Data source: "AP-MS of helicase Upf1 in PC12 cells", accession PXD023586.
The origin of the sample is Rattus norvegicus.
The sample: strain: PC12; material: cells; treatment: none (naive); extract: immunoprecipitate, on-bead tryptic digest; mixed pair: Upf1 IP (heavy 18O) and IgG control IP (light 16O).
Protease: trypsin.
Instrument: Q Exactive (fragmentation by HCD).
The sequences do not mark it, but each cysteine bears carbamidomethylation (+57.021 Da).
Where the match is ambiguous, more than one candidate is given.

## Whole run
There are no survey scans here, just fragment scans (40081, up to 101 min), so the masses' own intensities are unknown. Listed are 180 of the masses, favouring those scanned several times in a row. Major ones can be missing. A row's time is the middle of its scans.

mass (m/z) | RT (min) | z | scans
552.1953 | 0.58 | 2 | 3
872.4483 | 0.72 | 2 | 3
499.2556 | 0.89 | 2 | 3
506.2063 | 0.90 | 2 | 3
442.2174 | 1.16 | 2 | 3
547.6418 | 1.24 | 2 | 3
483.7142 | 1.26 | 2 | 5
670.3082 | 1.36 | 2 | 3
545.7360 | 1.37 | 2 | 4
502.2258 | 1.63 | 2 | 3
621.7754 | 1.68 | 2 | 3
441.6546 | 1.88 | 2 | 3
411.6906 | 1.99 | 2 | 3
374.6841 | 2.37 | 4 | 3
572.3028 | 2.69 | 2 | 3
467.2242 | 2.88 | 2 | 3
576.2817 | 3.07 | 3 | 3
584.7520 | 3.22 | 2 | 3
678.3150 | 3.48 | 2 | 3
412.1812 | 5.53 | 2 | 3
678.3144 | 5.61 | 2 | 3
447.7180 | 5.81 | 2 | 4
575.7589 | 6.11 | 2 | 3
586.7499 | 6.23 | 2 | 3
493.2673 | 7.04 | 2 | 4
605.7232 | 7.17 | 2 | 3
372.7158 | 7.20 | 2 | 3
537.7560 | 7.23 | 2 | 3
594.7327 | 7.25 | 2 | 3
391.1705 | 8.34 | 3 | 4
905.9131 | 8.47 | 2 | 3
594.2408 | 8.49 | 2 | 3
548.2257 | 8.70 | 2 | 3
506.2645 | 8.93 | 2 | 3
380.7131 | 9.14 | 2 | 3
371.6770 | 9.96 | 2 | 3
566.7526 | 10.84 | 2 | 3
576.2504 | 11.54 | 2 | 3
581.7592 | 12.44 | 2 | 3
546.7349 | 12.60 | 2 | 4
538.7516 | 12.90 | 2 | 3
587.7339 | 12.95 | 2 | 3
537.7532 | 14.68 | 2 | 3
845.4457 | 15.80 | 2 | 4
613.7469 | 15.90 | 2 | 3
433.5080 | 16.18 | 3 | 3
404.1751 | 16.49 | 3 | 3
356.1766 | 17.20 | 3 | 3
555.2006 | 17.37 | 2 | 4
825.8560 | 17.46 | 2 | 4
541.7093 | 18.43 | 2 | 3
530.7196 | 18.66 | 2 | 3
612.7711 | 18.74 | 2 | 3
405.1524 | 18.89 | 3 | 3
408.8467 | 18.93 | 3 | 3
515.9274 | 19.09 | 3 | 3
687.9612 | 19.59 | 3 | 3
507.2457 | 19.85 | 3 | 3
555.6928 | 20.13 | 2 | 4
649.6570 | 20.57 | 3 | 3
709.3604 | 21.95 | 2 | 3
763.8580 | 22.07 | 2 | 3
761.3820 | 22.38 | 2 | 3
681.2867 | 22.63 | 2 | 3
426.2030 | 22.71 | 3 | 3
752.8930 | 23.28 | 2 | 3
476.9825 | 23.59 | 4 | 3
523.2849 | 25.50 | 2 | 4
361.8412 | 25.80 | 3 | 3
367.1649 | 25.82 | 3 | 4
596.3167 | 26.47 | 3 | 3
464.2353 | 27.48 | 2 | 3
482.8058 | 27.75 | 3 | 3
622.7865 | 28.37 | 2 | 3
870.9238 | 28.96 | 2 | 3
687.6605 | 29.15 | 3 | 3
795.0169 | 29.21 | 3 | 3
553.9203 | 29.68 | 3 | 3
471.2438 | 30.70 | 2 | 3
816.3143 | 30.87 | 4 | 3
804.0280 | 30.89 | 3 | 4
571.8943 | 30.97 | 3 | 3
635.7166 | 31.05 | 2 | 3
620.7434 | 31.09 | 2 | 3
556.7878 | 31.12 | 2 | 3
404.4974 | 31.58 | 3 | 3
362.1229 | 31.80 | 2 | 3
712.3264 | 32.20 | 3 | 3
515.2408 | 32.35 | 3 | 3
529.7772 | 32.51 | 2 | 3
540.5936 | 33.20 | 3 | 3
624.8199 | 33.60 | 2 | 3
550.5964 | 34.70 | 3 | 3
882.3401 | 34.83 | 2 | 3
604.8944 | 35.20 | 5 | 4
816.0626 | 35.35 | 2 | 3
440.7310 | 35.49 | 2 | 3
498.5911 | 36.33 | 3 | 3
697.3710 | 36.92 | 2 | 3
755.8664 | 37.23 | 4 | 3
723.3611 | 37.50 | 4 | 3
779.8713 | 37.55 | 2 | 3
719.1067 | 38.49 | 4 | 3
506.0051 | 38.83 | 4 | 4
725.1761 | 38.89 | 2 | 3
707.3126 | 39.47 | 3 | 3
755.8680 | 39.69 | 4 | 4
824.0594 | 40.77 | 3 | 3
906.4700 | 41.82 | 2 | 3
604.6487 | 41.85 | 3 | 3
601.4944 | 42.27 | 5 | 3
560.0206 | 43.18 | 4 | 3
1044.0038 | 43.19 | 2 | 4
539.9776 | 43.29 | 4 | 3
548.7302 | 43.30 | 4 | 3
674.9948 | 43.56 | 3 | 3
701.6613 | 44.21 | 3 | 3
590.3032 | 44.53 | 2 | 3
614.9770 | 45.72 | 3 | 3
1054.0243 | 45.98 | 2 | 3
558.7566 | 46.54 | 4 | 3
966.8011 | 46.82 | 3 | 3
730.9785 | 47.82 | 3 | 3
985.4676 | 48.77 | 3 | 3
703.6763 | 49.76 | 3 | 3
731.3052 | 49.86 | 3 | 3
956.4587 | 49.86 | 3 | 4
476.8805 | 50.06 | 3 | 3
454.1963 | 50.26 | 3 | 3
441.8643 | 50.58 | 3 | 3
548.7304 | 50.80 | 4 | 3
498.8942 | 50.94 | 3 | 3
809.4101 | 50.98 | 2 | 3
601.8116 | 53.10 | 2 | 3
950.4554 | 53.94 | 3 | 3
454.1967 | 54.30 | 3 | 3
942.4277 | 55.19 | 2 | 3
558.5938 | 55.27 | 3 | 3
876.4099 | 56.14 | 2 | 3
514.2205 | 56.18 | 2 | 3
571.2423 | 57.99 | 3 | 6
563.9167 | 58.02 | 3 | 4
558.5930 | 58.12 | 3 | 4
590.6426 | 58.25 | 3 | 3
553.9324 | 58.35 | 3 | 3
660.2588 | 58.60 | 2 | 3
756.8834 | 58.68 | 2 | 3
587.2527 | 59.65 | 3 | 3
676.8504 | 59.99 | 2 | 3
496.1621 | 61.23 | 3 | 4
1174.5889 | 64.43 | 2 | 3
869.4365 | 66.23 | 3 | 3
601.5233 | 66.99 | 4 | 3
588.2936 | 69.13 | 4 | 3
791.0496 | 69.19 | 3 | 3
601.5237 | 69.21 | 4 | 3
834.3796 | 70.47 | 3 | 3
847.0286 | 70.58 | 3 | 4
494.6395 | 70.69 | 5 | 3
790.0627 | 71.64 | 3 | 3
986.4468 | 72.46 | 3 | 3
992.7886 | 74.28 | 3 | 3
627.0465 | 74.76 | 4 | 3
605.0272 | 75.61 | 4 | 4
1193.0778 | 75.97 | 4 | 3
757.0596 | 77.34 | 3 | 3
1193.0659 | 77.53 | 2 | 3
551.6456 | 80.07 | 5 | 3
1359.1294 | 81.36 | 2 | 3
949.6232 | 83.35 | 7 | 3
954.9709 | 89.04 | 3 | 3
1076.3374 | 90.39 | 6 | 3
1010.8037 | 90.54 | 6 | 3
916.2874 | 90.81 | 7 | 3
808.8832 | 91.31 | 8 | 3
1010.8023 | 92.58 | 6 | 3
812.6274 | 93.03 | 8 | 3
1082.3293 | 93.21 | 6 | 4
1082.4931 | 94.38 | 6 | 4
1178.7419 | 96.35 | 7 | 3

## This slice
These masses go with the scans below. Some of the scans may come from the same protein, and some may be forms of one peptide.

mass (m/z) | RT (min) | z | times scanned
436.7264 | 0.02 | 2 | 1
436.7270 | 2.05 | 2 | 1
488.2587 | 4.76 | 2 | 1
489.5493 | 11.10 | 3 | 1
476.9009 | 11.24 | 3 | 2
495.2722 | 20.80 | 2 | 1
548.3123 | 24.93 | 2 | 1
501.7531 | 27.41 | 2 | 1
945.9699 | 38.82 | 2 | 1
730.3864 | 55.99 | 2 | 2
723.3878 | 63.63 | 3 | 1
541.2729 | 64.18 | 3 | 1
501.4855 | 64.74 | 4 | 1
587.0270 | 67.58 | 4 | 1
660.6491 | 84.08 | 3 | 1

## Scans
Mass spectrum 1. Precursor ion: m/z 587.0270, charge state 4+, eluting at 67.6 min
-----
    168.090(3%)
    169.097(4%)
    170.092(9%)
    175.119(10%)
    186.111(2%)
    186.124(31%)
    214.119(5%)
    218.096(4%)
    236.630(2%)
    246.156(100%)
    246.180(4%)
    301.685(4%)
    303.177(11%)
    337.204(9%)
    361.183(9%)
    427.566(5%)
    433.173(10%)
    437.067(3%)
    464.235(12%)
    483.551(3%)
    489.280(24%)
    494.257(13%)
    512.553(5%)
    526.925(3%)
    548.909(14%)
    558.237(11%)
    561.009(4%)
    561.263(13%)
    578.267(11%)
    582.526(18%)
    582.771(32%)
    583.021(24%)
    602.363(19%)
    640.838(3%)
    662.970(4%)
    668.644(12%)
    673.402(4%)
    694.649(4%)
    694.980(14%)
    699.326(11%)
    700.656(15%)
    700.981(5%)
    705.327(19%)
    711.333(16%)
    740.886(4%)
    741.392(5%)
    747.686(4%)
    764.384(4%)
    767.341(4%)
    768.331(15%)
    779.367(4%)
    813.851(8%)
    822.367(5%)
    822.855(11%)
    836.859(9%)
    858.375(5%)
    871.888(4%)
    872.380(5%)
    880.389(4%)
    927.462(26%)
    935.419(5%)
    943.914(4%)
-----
Interpretation: NVQDAIADAEQRGEHALKDAR with a calcium ion in place of two protons (+37.947 Da) (unlocalised) (0.90)
Fragment ions:
* 246.156 = y2
* 582.771 = parent-NH3 4+
* 186.124 = a2
* 583.021 = parent-NH3 4+ isotope
* 489.280 = y4
* 602.363 = y5
* 582.526 = parent-H2O 4+
* 711.333 = y19 3+
* 768.331 = b14 2+
* 700.656 = b19 3+
* 494.257 = y13 3+
* 668.644 = y18 3+
* 558.237 = b15 3+
* 175.119 = y1
* 337.204 = y6 2+
* 361.183 = y3
* 836.859 = b15 2+
* 872.380 = b16 2+
* 427.566 = y11 3+
* 214.119 = b2
* 741.392 = y13 2+ isotope
* 301.685 = y5 2+
* 673.402 = y6
* 740.886 = y13 2+
* 640.838 = y11 2+
* 236.630 = y4-NH3 2+

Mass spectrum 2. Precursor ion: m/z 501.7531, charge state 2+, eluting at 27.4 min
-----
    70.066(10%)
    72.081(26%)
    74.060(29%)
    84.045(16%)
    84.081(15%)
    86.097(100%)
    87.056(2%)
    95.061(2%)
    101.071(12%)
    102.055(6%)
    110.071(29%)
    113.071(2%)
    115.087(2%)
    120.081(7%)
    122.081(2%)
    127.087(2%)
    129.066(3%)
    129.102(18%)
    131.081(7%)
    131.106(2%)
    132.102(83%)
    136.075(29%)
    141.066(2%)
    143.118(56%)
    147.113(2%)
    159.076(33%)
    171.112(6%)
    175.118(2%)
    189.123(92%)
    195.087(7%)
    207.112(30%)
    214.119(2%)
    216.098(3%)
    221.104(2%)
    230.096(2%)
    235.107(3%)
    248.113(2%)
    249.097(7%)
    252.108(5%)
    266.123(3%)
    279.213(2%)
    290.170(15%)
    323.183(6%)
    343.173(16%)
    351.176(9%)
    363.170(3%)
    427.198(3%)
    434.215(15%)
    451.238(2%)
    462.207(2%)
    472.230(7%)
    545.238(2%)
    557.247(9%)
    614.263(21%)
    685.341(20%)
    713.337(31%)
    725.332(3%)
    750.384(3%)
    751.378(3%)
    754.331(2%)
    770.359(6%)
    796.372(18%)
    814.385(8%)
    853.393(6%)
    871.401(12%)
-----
Interpretation: AYQHGGVTGL (0.99)
Fragment ions:
* 86.097 = immonium L/I
* 189.123 = y2
* 132.102 = y1
* 159.076 = int. TG
* 713.337 = b7
* 207.112 = a2
* 136.075 = immonium Y
* 74.060 = immonium T
* 110.071 = immonium H
* 72.081 = immonium V
* 614.263 = b6
* 685.341 = a7
* 796.372 = b8-H2O
* 84.045 = immonium Q-NH3
* 290.170 = y3
* 871.401 = b9
* 101.071 = immonium Q
* 557.247 = b5
* 351.176 = int. HGGV
* 814.385 = b8
* 131.081 = int. TG-CO
* 195.087 = int. HG
* 171.112 = y2-H2O
* 853.393 = b9-H2O
* 252.108 = int. HGG
* 751.378 = y8-NH3
* 363.170 = b3
* 235.107 = b2
* 266.123 = int. QH
* 750.384 = y8-H2O
* 427.198 = b9-H2O 2+
* 214.119 = int. GGV
* 141.066 = int. TG-H2O

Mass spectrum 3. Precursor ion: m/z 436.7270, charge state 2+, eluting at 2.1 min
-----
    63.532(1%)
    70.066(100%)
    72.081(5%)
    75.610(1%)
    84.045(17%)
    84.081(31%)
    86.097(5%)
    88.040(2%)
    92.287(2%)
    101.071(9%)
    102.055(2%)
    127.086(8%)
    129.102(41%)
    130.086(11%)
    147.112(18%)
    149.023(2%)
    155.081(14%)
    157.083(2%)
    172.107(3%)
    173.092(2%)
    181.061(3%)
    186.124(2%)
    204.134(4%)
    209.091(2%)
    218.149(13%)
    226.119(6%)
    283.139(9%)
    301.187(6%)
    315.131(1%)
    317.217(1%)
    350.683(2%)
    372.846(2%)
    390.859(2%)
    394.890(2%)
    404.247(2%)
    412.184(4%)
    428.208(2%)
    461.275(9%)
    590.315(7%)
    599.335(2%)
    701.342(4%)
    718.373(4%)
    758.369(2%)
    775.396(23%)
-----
Interpretation: PGDKQEAK (0.95)
Fragment ions:
* 70.066 = immonium P
* 129.102 = y1-H2O
* 84.081 = immonium K-NH3
* 775.396 = y7
* 147.112 = y1
* 84.045 = immonium E-H2O
* 155.081 = b2
* 218.149 = y2
* 130.086 = y1-NH3
* 101.071 = immonium Q
* 127.086 = a2
* 701.342 = y6-NH3
* 718.373 = y6
* 102.055 = immonium E
* 350.683 = y6-H2O 2+
* 758.369 = y7-NH3
* 88.040 = immonium D

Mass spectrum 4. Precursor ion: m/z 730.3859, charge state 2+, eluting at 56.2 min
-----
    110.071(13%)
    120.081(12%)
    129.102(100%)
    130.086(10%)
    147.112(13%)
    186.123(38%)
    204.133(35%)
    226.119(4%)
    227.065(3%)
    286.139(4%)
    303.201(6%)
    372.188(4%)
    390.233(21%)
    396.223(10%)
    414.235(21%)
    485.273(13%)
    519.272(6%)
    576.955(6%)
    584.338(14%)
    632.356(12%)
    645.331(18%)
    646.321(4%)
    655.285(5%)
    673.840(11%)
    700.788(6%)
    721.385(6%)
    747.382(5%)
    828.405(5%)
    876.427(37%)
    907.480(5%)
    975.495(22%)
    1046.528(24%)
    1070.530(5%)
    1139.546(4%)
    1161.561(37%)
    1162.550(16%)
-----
Interpretation: LGKDAVEDLESVGK (0.99)
Fragment ions:
* 129.102 = y1-H2O
* 186.123 = y2-H2O
* 1161.561 = y11
* 876.427 = y8
* 204.133 = y2
* 1046.528 = y10
* 975.495 = y9
* 414.235 = b4
* 390.233 = y4
* 645.331 = y12 2+
* 584.338 = b6
* 485.273 = b5
* 147.112 = y1
* 632.356 = y6
* 673.840 = y13 2+
* 396.223 = b4-H2O
* 130.086 = y1-NH3
* 519.272 = y5
* 303.201 = y3
* 828.405 = b8
* 1070.530 = b10
* 747.382 = y7
* 1139.546 = b11-H2O
* 286.139 = int. DAV
* 372.188 = int. GKDA

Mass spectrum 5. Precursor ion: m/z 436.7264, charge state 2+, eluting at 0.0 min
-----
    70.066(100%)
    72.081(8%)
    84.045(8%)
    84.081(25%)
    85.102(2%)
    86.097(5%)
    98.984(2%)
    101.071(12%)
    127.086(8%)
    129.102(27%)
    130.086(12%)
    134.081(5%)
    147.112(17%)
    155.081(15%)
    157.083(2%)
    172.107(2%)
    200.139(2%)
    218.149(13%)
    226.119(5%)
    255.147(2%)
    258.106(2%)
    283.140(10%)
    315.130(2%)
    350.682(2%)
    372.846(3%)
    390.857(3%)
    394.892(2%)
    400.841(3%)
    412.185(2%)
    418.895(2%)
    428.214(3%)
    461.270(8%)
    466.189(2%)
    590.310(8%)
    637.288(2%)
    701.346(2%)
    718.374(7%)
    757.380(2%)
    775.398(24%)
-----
Same precursor as scan 3, but 2 min earlier. The peaks in common include that scan's b2, y1, y2, y6 and y7.
Interpretation: PGDKQEAK (0.95)
Fragment ions:
* 70.066 = immonium P
* 129.102 = y1-H2O
* 84.081 = immonium K-NH3
* 775.398 = y7
* 147.112 = y1
* 155.081 = b2
* 218.149 = y2
* 130.086 = y1-NH3
* 101.071 = immonium Q
* 127.086 = a2
* 84.045 = immonium E-H2O
* 718.374 = y6
* 428.214 = parent-NH3 2+
* 200.139 = y2-H2O
* 757.380 = y7-H2O
* 637.288 = b6-H2O
* 258.106 = int. QE
* 701.346 = y6-NH3
* 350.682 = y6-H2O 2+

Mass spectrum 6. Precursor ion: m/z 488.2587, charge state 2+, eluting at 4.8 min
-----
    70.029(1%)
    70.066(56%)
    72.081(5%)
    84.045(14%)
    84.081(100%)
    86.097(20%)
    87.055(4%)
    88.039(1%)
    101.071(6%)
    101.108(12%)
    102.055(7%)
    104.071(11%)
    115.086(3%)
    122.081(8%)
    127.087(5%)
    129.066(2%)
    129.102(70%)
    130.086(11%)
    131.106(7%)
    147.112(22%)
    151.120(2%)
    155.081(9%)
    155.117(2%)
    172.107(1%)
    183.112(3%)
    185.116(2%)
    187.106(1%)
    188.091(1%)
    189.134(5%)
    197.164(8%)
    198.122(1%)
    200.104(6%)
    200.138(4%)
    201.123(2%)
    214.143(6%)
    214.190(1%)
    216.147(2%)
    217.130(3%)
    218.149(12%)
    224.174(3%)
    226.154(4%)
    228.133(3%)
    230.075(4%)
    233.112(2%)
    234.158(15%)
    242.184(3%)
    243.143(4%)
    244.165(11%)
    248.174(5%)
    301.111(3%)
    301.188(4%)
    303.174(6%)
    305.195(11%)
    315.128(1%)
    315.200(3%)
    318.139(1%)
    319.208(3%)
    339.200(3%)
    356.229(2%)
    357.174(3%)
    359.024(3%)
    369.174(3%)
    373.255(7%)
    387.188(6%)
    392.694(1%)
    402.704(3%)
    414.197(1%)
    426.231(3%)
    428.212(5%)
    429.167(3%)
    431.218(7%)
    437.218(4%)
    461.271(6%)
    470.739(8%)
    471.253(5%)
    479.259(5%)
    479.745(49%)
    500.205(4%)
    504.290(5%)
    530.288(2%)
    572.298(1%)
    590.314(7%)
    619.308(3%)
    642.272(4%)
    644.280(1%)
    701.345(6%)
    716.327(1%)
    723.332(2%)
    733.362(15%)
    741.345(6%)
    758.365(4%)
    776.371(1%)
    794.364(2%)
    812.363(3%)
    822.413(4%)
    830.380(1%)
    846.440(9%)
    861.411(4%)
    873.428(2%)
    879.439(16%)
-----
Interpretation: unassigned

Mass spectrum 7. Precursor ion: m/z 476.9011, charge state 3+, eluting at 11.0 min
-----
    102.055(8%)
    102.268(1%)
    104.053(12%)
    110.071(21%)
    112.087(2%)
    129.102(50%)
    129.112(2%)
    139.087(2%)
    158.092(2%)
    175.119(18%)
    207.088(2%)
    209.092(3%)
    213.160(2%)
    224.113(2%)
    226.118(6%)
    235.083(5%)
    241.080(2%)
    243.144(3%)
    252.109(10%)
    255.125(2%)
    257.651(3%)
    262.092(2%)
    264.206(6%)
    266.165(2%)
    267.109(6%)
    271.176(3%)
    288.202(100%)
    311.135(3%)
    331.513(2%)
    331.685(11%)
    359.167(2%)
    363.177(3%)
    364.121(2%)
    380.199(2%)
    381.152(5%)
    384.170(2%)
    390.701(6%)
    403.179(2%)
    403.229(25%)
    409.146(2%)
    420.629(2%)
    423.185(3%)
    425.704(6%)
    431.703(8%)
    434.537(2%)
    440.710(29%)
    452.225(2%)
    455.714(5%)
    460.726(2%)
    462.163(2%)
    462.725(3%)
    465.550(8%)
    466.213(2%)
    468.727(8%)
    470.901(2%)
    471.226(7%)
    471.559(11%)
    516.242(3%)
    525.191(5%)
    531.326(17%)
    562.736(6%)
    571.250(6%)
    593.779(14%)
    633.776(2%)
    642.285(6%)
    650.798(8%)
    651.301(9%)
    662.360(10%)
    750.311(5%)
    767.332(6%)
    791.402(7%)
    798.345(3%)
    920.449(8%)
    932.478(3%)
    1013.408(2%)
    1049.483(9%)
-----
Interpretation: KNHEEEMKDLR (0.99)
Fragment ions:
* 288.202 = y2
* 403.229 = y3
* 110.071 = immonium H
* 175.119 = y1
* 531.326 = y4
* 593.779 = y9 2+
* 104.053 = immonium M
* 471.559 = parent-NH3 3+ isotope
* 331.685 = y5 2+
* 252.109 = int. NH
* 662.360 = y5
* 1049.483 = y8
* 651.301 = y10 2+ isotope
* 920.449 = y7
* 650.798 = y10 2+
* 102.055 = immonium E
* 471.226 = parent-NH3 3+
* 791.402 = y6
* 571.250 = b9 2+
* 267.109 = int. HE
* 642.285 = y10-NH3 2+
* 767.332 = b6
* 226.118 = b2-NH3
* 562.736 = b9-NH3 2+
* 750.311 = b6-NH3
* 381.152 = int. NHE
* 525.191 = int. HEEE
* 271.176 = y2-NH3
* 243.144 = b2
* 516.242 = y8-H2O 2+
* 257.651 = y4-NH3 2+
* 311.135 = b5-NH3 2+
* 363.177 = b3-NH3
* 384.170 = b6 2+
* 470.901 = parent-H2O 3+
* 129.112 = immonium R
* 266.165 = y4 2+
* 112.087 = immonium R-NH3
* 255.125 = b4 2+
* 460.726 = y7 2+
* 224.113 = int. NH-CO
* 380.199 = b3
* 158.092 = y1-NH3

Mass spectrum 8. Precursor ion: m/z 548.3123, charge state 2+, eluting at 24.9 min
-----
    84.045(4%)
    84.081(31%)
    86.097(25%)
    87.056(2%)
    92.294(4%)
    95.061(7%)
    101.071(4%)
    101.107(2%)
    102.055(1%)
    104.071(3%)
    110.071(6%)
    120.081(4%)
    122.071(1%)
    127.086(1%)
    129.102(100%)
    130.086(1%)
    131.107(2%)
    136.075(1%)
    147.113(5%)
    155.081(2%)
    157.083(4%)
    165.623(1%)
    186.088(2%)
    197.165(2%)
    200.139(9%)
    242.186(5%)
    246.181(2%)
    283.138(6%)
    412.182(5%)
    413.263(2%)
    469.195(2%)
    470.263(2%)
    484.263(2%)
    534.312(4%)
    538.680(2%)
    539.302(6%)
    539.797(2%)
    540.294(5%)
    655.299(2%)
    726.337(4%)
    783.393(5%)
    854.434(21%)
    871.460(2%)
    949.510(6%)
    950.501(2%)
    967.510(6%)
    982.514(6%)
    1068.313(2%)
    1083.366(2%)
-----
Interpretation: KAFIGFEGVK (0.60); else another sequence or form (0.40)
Fragment ions:
* 129.102 = y1-H2O
* 84.081 = immonium K-NH3
* 86.097 = immonium L/I
* 200.139 = b2
* 539.302 = parent-H2O 2+
* 949.510 = b9
* 967.510 = y9
* 147.113 = y1
* 120.081 = immonium F
* 84.045 = immonium E-H2O
* 484.263 = y9 2+
* 539.797 = parent-NH3 2+
* 950.501 = y9-NH3
* 101.107 = a1
* 246.181 = y2
* 102.055 = immonium E
* 130.086 = y1-NH3

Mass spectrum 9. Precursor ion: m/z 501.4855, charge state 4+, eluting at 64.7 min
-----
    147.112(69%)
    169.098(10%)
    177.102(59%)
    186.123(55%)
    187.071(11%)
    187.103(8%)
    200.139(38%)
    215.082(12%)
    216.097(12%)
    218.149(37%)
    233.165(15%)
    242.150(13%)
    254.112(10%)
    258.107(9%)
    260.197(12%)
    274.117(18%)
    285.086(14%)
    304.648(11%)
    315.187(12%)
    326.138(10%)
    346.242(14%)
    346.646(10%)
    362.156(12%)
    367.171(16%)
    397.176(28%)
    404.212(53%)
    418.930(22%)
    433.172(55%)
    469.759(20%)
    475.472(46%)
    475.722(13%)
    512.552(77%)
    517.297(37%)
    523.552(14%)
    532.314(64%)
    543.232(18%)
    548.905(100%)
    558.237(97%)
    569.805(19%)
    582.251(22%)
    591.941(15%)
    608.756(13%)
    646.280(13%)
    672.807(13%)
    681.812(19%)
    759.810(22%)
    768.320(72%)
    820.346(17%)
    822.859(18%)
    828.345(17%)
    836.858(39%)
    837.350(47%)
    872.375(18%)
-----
Interpretation: NVQDAIADAEQRGEHALK with a calcium ion in place of two protons (+37.947 Da) (unlocalised) (0.40); else another sequence or form (0.60)
Fragment ions:
* 558.237 = b15 3+
* 768.320 = b14 2+
* 147.112 = y1
* 186.123 = a2
* 836.858 = b15 2+
* 759.810 = b14-NH3 2+
* 469.759 = y8 2+
* 569.805 = y10 2+
* 681.812 = y12 2+
* 822.859 = y15-NH3 2+
* 872.375 = b16 2+
* 828.345 = b15-NH3 2+
* 672.807 = y12-H2O 2+
* 646.280 = y11 2+
* 260.197 = y2

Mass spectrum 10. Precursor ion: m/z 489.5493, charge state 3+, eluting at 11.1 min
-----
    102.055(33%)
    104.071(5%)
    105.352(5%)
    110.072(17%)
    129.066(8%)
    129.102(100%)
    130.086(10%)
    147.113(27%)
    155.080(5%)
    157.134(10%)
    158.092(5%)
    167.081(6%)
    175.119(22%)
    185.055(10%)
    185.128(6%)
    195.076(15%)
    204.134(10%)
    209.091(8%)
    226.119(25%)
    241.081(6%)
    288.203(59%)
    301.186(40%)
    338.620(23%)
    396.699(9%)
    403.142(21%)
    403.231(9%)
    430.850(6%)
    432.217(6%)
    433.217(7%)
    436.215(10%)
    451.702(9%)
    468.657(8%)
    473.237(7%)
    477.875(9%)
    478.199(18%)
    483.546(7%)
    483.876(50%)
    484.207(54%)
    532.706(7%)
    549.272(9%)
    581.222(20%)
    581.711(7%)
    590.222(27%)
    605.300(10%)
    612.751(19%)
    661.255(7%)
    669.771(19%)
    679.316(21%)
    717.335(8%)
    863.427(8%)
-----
Relative to scan 7, the neutral mass is about 37.94 Da heavier. Shared peaks include scan 7's y1, y2 and y3. Shifted by that mass, divided by the ion's charge: scan 7's b6 2+ to 403.142, b9 2+ to 590.222, y9 2+ to 612.751, y10 2+ to 669.771.
Interpretation: KNHEEEMKDLR and a calcium ion in place of two protons (+37.947 Da), position not fixed by the fragments (0.90)
Fragment ions:
* 288.203 = y2
* 484.207 = parent-NH3 3+ isotope
* 483.876 = parent-NH3 3+
* 102.055 = immonium E
* 590.222 = b9 2+
* 226.119 = b2-NH3
* 338.620 = b5 2+
* 175.119 = y1
* 403.142 = b6 2+
* 581.222 = b9-H2O 2+
* 669.771 = y10 2+
* 612.751 = y9 2+
* 110.072 = immonium H
* 403.231 = y3
* 468.657 = b7 2+
* 581.711 = b9-NH3 2+
* 661.255 = y10-NH3 2+
* 483.546 = parent-H2O 3+
* 532.706 = b8 2+
* 158.092 = y1-NH3

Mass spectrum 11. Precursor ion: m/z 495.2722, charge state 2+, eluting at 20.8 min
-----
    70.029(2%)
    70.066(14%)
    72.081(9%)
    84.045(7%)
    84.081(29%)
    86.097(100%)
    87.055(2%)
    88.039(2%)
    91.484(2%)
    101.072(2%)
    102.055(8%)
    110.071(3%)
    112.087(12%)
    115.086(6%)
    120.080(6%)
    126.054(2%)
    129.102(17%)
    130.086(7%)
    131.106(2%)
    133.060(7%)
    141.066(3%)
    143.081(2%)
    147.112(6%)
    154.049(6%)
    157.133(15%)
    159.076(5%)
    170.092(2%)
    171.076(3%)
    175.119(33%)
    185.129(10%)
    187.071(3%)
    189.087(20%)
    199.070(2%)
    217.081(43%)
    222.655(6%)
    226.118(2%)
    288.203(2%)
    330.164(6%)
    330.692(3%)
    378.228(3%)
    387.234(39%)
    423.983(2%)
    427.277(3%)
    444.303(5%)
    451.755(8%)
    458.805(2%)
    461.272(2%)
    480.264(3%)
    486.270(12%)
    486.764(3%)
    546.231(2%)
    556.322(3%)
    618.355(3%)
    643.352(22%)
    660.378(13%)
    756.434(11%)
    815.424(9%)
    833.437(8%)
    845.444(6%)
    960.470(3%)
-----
Interpretation: SEISELRR (0.70); else another sequence or form (0.30)
Fragment ions:
* 86.097 = immonium L/I
* 217.081 = b2
* 387.234 = y6 2+
* 175.119 = y1
* 643.352 = y5-NH3
* 189.087 = a2
* 660.378 = y5
* 112.087 = immonium R-NH3
* 486.270 = parent-H2O 2+
* 756.434 = y6-NH3
* 815.424 = b7
* 102.055 = immonium E
* 451.755 = y7 2+
* 84.045 = immonium E-H2O
* 330.164 = b3
* 444.303 = y3
* 378.228 = y6-H2O 2+
* 427.277 = y3-NH3
* 330.692 = y5 2+
* 556.322 = y4-NH3
* 199.070 = b2-H2O

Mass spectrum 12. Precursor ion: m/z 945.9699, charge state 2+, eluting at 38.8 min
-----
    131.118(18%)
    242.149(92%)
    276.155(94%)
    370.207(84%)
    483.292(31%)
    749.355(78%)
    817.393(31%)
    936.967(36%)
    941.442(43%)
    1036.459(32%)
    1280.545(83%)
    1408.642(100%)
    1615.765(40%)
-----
Interpretation: LQQLKDETGELSSADEK (0.90)
Fragment ions:
* 1408.642 = y13
* 276.155 = y2
* 242.149 = b2
* 370.207 = b3
* 1280.545 = y12
* 1615.765 = b15
* 936.967 = parent-H2O 2+
* 483.292 = b4

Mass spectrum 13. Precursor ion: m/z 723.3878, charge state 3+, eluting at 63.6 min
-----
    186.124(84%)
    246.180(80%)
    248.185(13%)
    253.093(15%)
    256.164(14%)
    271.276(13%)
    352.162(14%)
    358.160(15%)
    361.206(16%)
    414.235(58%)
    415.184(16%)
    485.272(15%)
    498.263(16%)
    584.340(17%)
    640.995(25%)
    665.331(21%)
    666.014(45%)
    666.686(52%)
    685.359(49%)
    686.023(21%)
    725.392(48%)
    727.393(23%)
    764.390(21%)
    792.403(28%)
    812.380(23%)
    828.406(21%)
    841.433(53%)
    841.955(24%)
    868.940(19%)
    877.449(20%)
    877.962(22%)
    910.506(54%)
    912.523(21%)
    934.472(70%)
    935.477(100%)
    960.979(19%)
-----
Interpretation: LGKDAVEDLESVGKGAVHDVK as its M+2 isotope (0.99)
Fragment ions:
* 186.124 = int. GK
* 246.180 = y2
* 934.472 = y18 2+
* 414.235 = b4
* 910.506 = y9
* 841.433 = y16 2+
* 725.392 = y7
* 666.014 = y19 3+
* 727.393 = y14 2+
* 828.406 = b8
* 960.979 = b19 2+
* 584.340 = b6
* 361.206 = y3
* 415.184 = int. DAVE
* 498.263 = y4
* 485.272 = b5
* 253.093 = int. HD
* 358.160 = int. EDL
* 352.162 = int. VHD

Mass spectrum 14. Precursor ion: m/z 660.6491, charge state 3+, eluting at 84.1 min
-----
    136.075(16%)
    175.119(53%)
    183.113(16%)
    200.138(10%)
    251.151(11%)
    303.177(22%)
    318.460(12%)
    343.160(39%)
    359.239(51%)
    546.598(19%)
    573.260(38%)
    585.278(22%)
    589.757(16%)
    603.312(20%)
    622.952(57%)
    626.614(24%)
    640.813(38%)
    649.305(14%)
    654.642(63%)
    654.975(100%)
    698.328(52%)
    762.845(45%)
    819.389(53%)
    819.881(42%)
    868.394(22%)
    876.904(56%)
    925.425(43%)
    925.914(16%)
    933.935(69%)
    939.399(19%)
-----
Interpretation: LNDLEDALQQAKEDLAR + a calcium ion in place of two protons (+37.947 Da) (site open) (0.90)
Fragment ions:
* 654.975 = parent-NH3 3+
* 933.935 = y16 2+
* 654.642 = parent-H2O 3+
* 622.952 = y16 3+
* 876.904 = y15 2+
* 175.119 = y1
* 819.389 = y14 2+
* 698.328 = y12 2+
* 359.239 = y3
* 762.845 = y13 2+
* 343.160 = b3
* 585.278 = b5
* 868.394 = y15-NH3 2+
* 603.312 = y5
* 546.598 = y14 3+
* 200.138 = a2

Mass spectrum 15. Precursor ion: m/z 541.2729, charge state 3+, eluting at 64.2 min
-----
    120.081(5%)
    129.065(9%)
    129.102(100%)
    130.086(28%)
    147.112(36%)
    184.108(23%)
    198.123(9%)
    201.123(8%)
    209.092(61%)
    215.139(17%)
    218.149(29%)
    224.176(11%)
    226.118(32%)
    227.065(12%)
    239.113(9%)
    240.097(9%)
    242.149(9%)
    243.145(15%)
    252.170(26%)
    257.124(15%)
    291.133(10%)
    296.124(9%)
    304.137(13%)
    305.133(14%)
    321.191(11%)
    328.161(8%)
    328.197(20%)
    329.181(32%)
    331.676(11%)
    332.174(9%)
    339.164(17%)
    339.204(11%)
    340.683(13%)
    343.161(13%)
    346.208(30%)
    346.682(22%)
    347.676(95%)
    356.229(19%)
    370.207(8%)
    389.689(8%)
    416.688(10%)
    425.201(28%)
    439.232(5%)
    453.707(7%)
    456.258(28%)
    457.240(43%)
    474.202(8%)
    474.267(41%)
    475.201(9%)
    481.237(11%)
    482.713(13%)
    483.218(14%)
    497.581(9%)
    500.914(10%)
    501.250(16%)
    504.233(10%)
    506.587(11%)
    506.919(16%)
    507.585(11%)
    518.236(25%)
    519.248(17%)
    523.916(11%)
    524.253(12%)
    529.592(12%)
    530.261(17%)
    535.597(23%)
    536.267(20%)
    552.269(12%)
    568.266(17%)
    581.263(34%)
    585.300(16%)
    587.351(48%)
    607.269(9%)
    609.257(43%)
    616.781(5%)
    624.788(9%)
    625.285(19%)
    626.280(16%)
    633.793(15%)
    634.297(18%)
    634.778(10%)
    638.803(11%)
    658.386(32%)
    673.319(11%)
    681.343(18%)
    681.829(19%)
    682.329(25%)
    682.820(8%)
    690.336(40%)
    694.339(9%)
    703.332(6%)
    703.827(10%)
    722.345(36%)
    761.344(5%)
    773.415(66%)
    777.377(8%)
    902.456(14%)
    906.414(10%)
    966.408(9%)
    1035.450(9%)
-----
Interpretation: NKLNDLEDALQQAK with a sodium ion in place of a proton (+21.982 Da); the site is not settled (0.90)
Fragment ions:
* 129.102 = y1-H2O
* 773.415 = y7
* 587.351 = y5
* 457.240 = y4-NH3
* 474.267 = y4
* 690.336 = y12 2+
* 147.112 = y1
* 329.181 = y3-NH3
* 658.386 = y6
* 226.118 = b2-NH3
* 346.208 = y3
* 218.149 = y2
* 130.086 = y1-NH3
* 425.201 = b7 2+
* 456.258 = y4-H2O
* 682.329 = y12-NH3 2+ isotope
* 518.236 = b9 2+
* 535.597 = parent-NH3 3+
* 328.197 = y3-H2O
* 356.229 = b3
* 681.829 = y12-NH3 2+
* 625.285 = y11-NH3 2+
* 634.297 = y11 2+ isotope
* 681.343 = y12-H2O 2+
* 568.266 = y10-NH3 2+
* 633.793 = y11 2+
* 243.145 = b2
* 257.124 = int. QQ
* 902.456 = y8
* 483.218 = b8 2+ isotope
* 482.713 = b8 2+
* 638.803 = b11 2+
* 339.204 = b3-NH3
* 416.688 = b7-NH3 2+
* 624.788 = y11-H2O 2+
* 242.149 = int. LQ
* 201.123 = y2-NH3
* 370.207 = int. LQQ
* 474.202 = b8-NH3 2+
* 328.161 = int. QQA
* 703.332 = b6-NH3

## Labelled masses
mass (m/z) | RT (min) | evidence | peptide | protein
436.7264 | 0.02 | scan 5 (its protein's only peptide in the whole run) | PGDKQEAK | Lrrc46 (rests on one peptide)
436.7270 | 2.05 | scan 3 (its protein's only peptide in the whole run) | PGDKQEAK | Lrrc46 (rests on one peptide)
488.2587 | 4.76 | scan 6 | unassigned | -
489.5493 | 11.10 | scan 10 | KNHEEEMKDLR plus a calcium ion in place of two protons (+37.947 Da), site not determined | KRT10 of Homo sapiens (or a close relative), a contaminant
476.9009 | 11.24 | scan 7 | KNHEEEMKDLR | KRT10 of Homo sapiens (or a close relative), a contaminant
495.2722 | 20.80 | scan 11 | SEISELRR (uncertain) | -
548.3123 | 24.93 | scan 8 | KAFIGFEGVK (uncertain) | Dsp, if the peptide is right
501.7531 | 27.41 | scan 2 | AYQHGGVTGL | Upf1
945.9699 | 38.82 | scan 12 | LQQLKDETGELSSADEK | Upf1
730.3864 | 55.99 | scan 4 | LGKDAVEDLESVGK | DCD of Homo sapiens, a contaminant
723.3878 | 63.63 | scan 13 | LGKDAVEDLESVGKGAVHDVK as its M+2 isotope | DCD of Homo sapiens, a contaminant
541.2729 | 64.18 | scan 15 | NKLNDLEDALQQAK plus a sodium ion in place of a proton (+21.982 Da), site not determined | KRT1 of Homo sapiens (or a close relative), a contaminant
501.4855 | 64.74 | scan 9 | NVQDAIADAEQRGEHALK + a calcium ion in place of two protons (+37.947 Da) (site open) (only a guess) | KRT2 of Homo sapiens (or a close relative), a contaminant, if the peptide is right
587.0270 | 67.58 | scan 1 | NVQDAIADAEQRGEHALKDAR, carrying a calcium ion in place of two protons (+37.947 Da) at an undetermined site | KRT2 of Homo sapiens (or a close relative), a contaminant
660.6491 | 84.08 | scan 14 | LNDLEDALQQAKEDLAR + a calcium ion in place of two protons (+37.947 Da) (site open) | KRT1 of Homo sapiens (or a close relative), a contaminant

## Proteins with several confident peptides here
- Scans 2 and 12: 2 peptides of Regulator of nonsense transcripts 1 (Upf1, A0A0U1RS25). These scans cover residues 583-599 and 1112-1121 of its 1124 residues.
- Scans 4 and 13: 2 peptides of Dermcidin (DCD, P81605, Homo sapiens), a common contaminant. These scans cover residues 83-103 of its 110 residues.
- Scans 14 and 15: 2 peptides of Keratin, type II cytoskeletal 1 (KRT1, P04264, Homo sapiens), a common contaminant. These scans cover residues 442-460 of its 644 residues.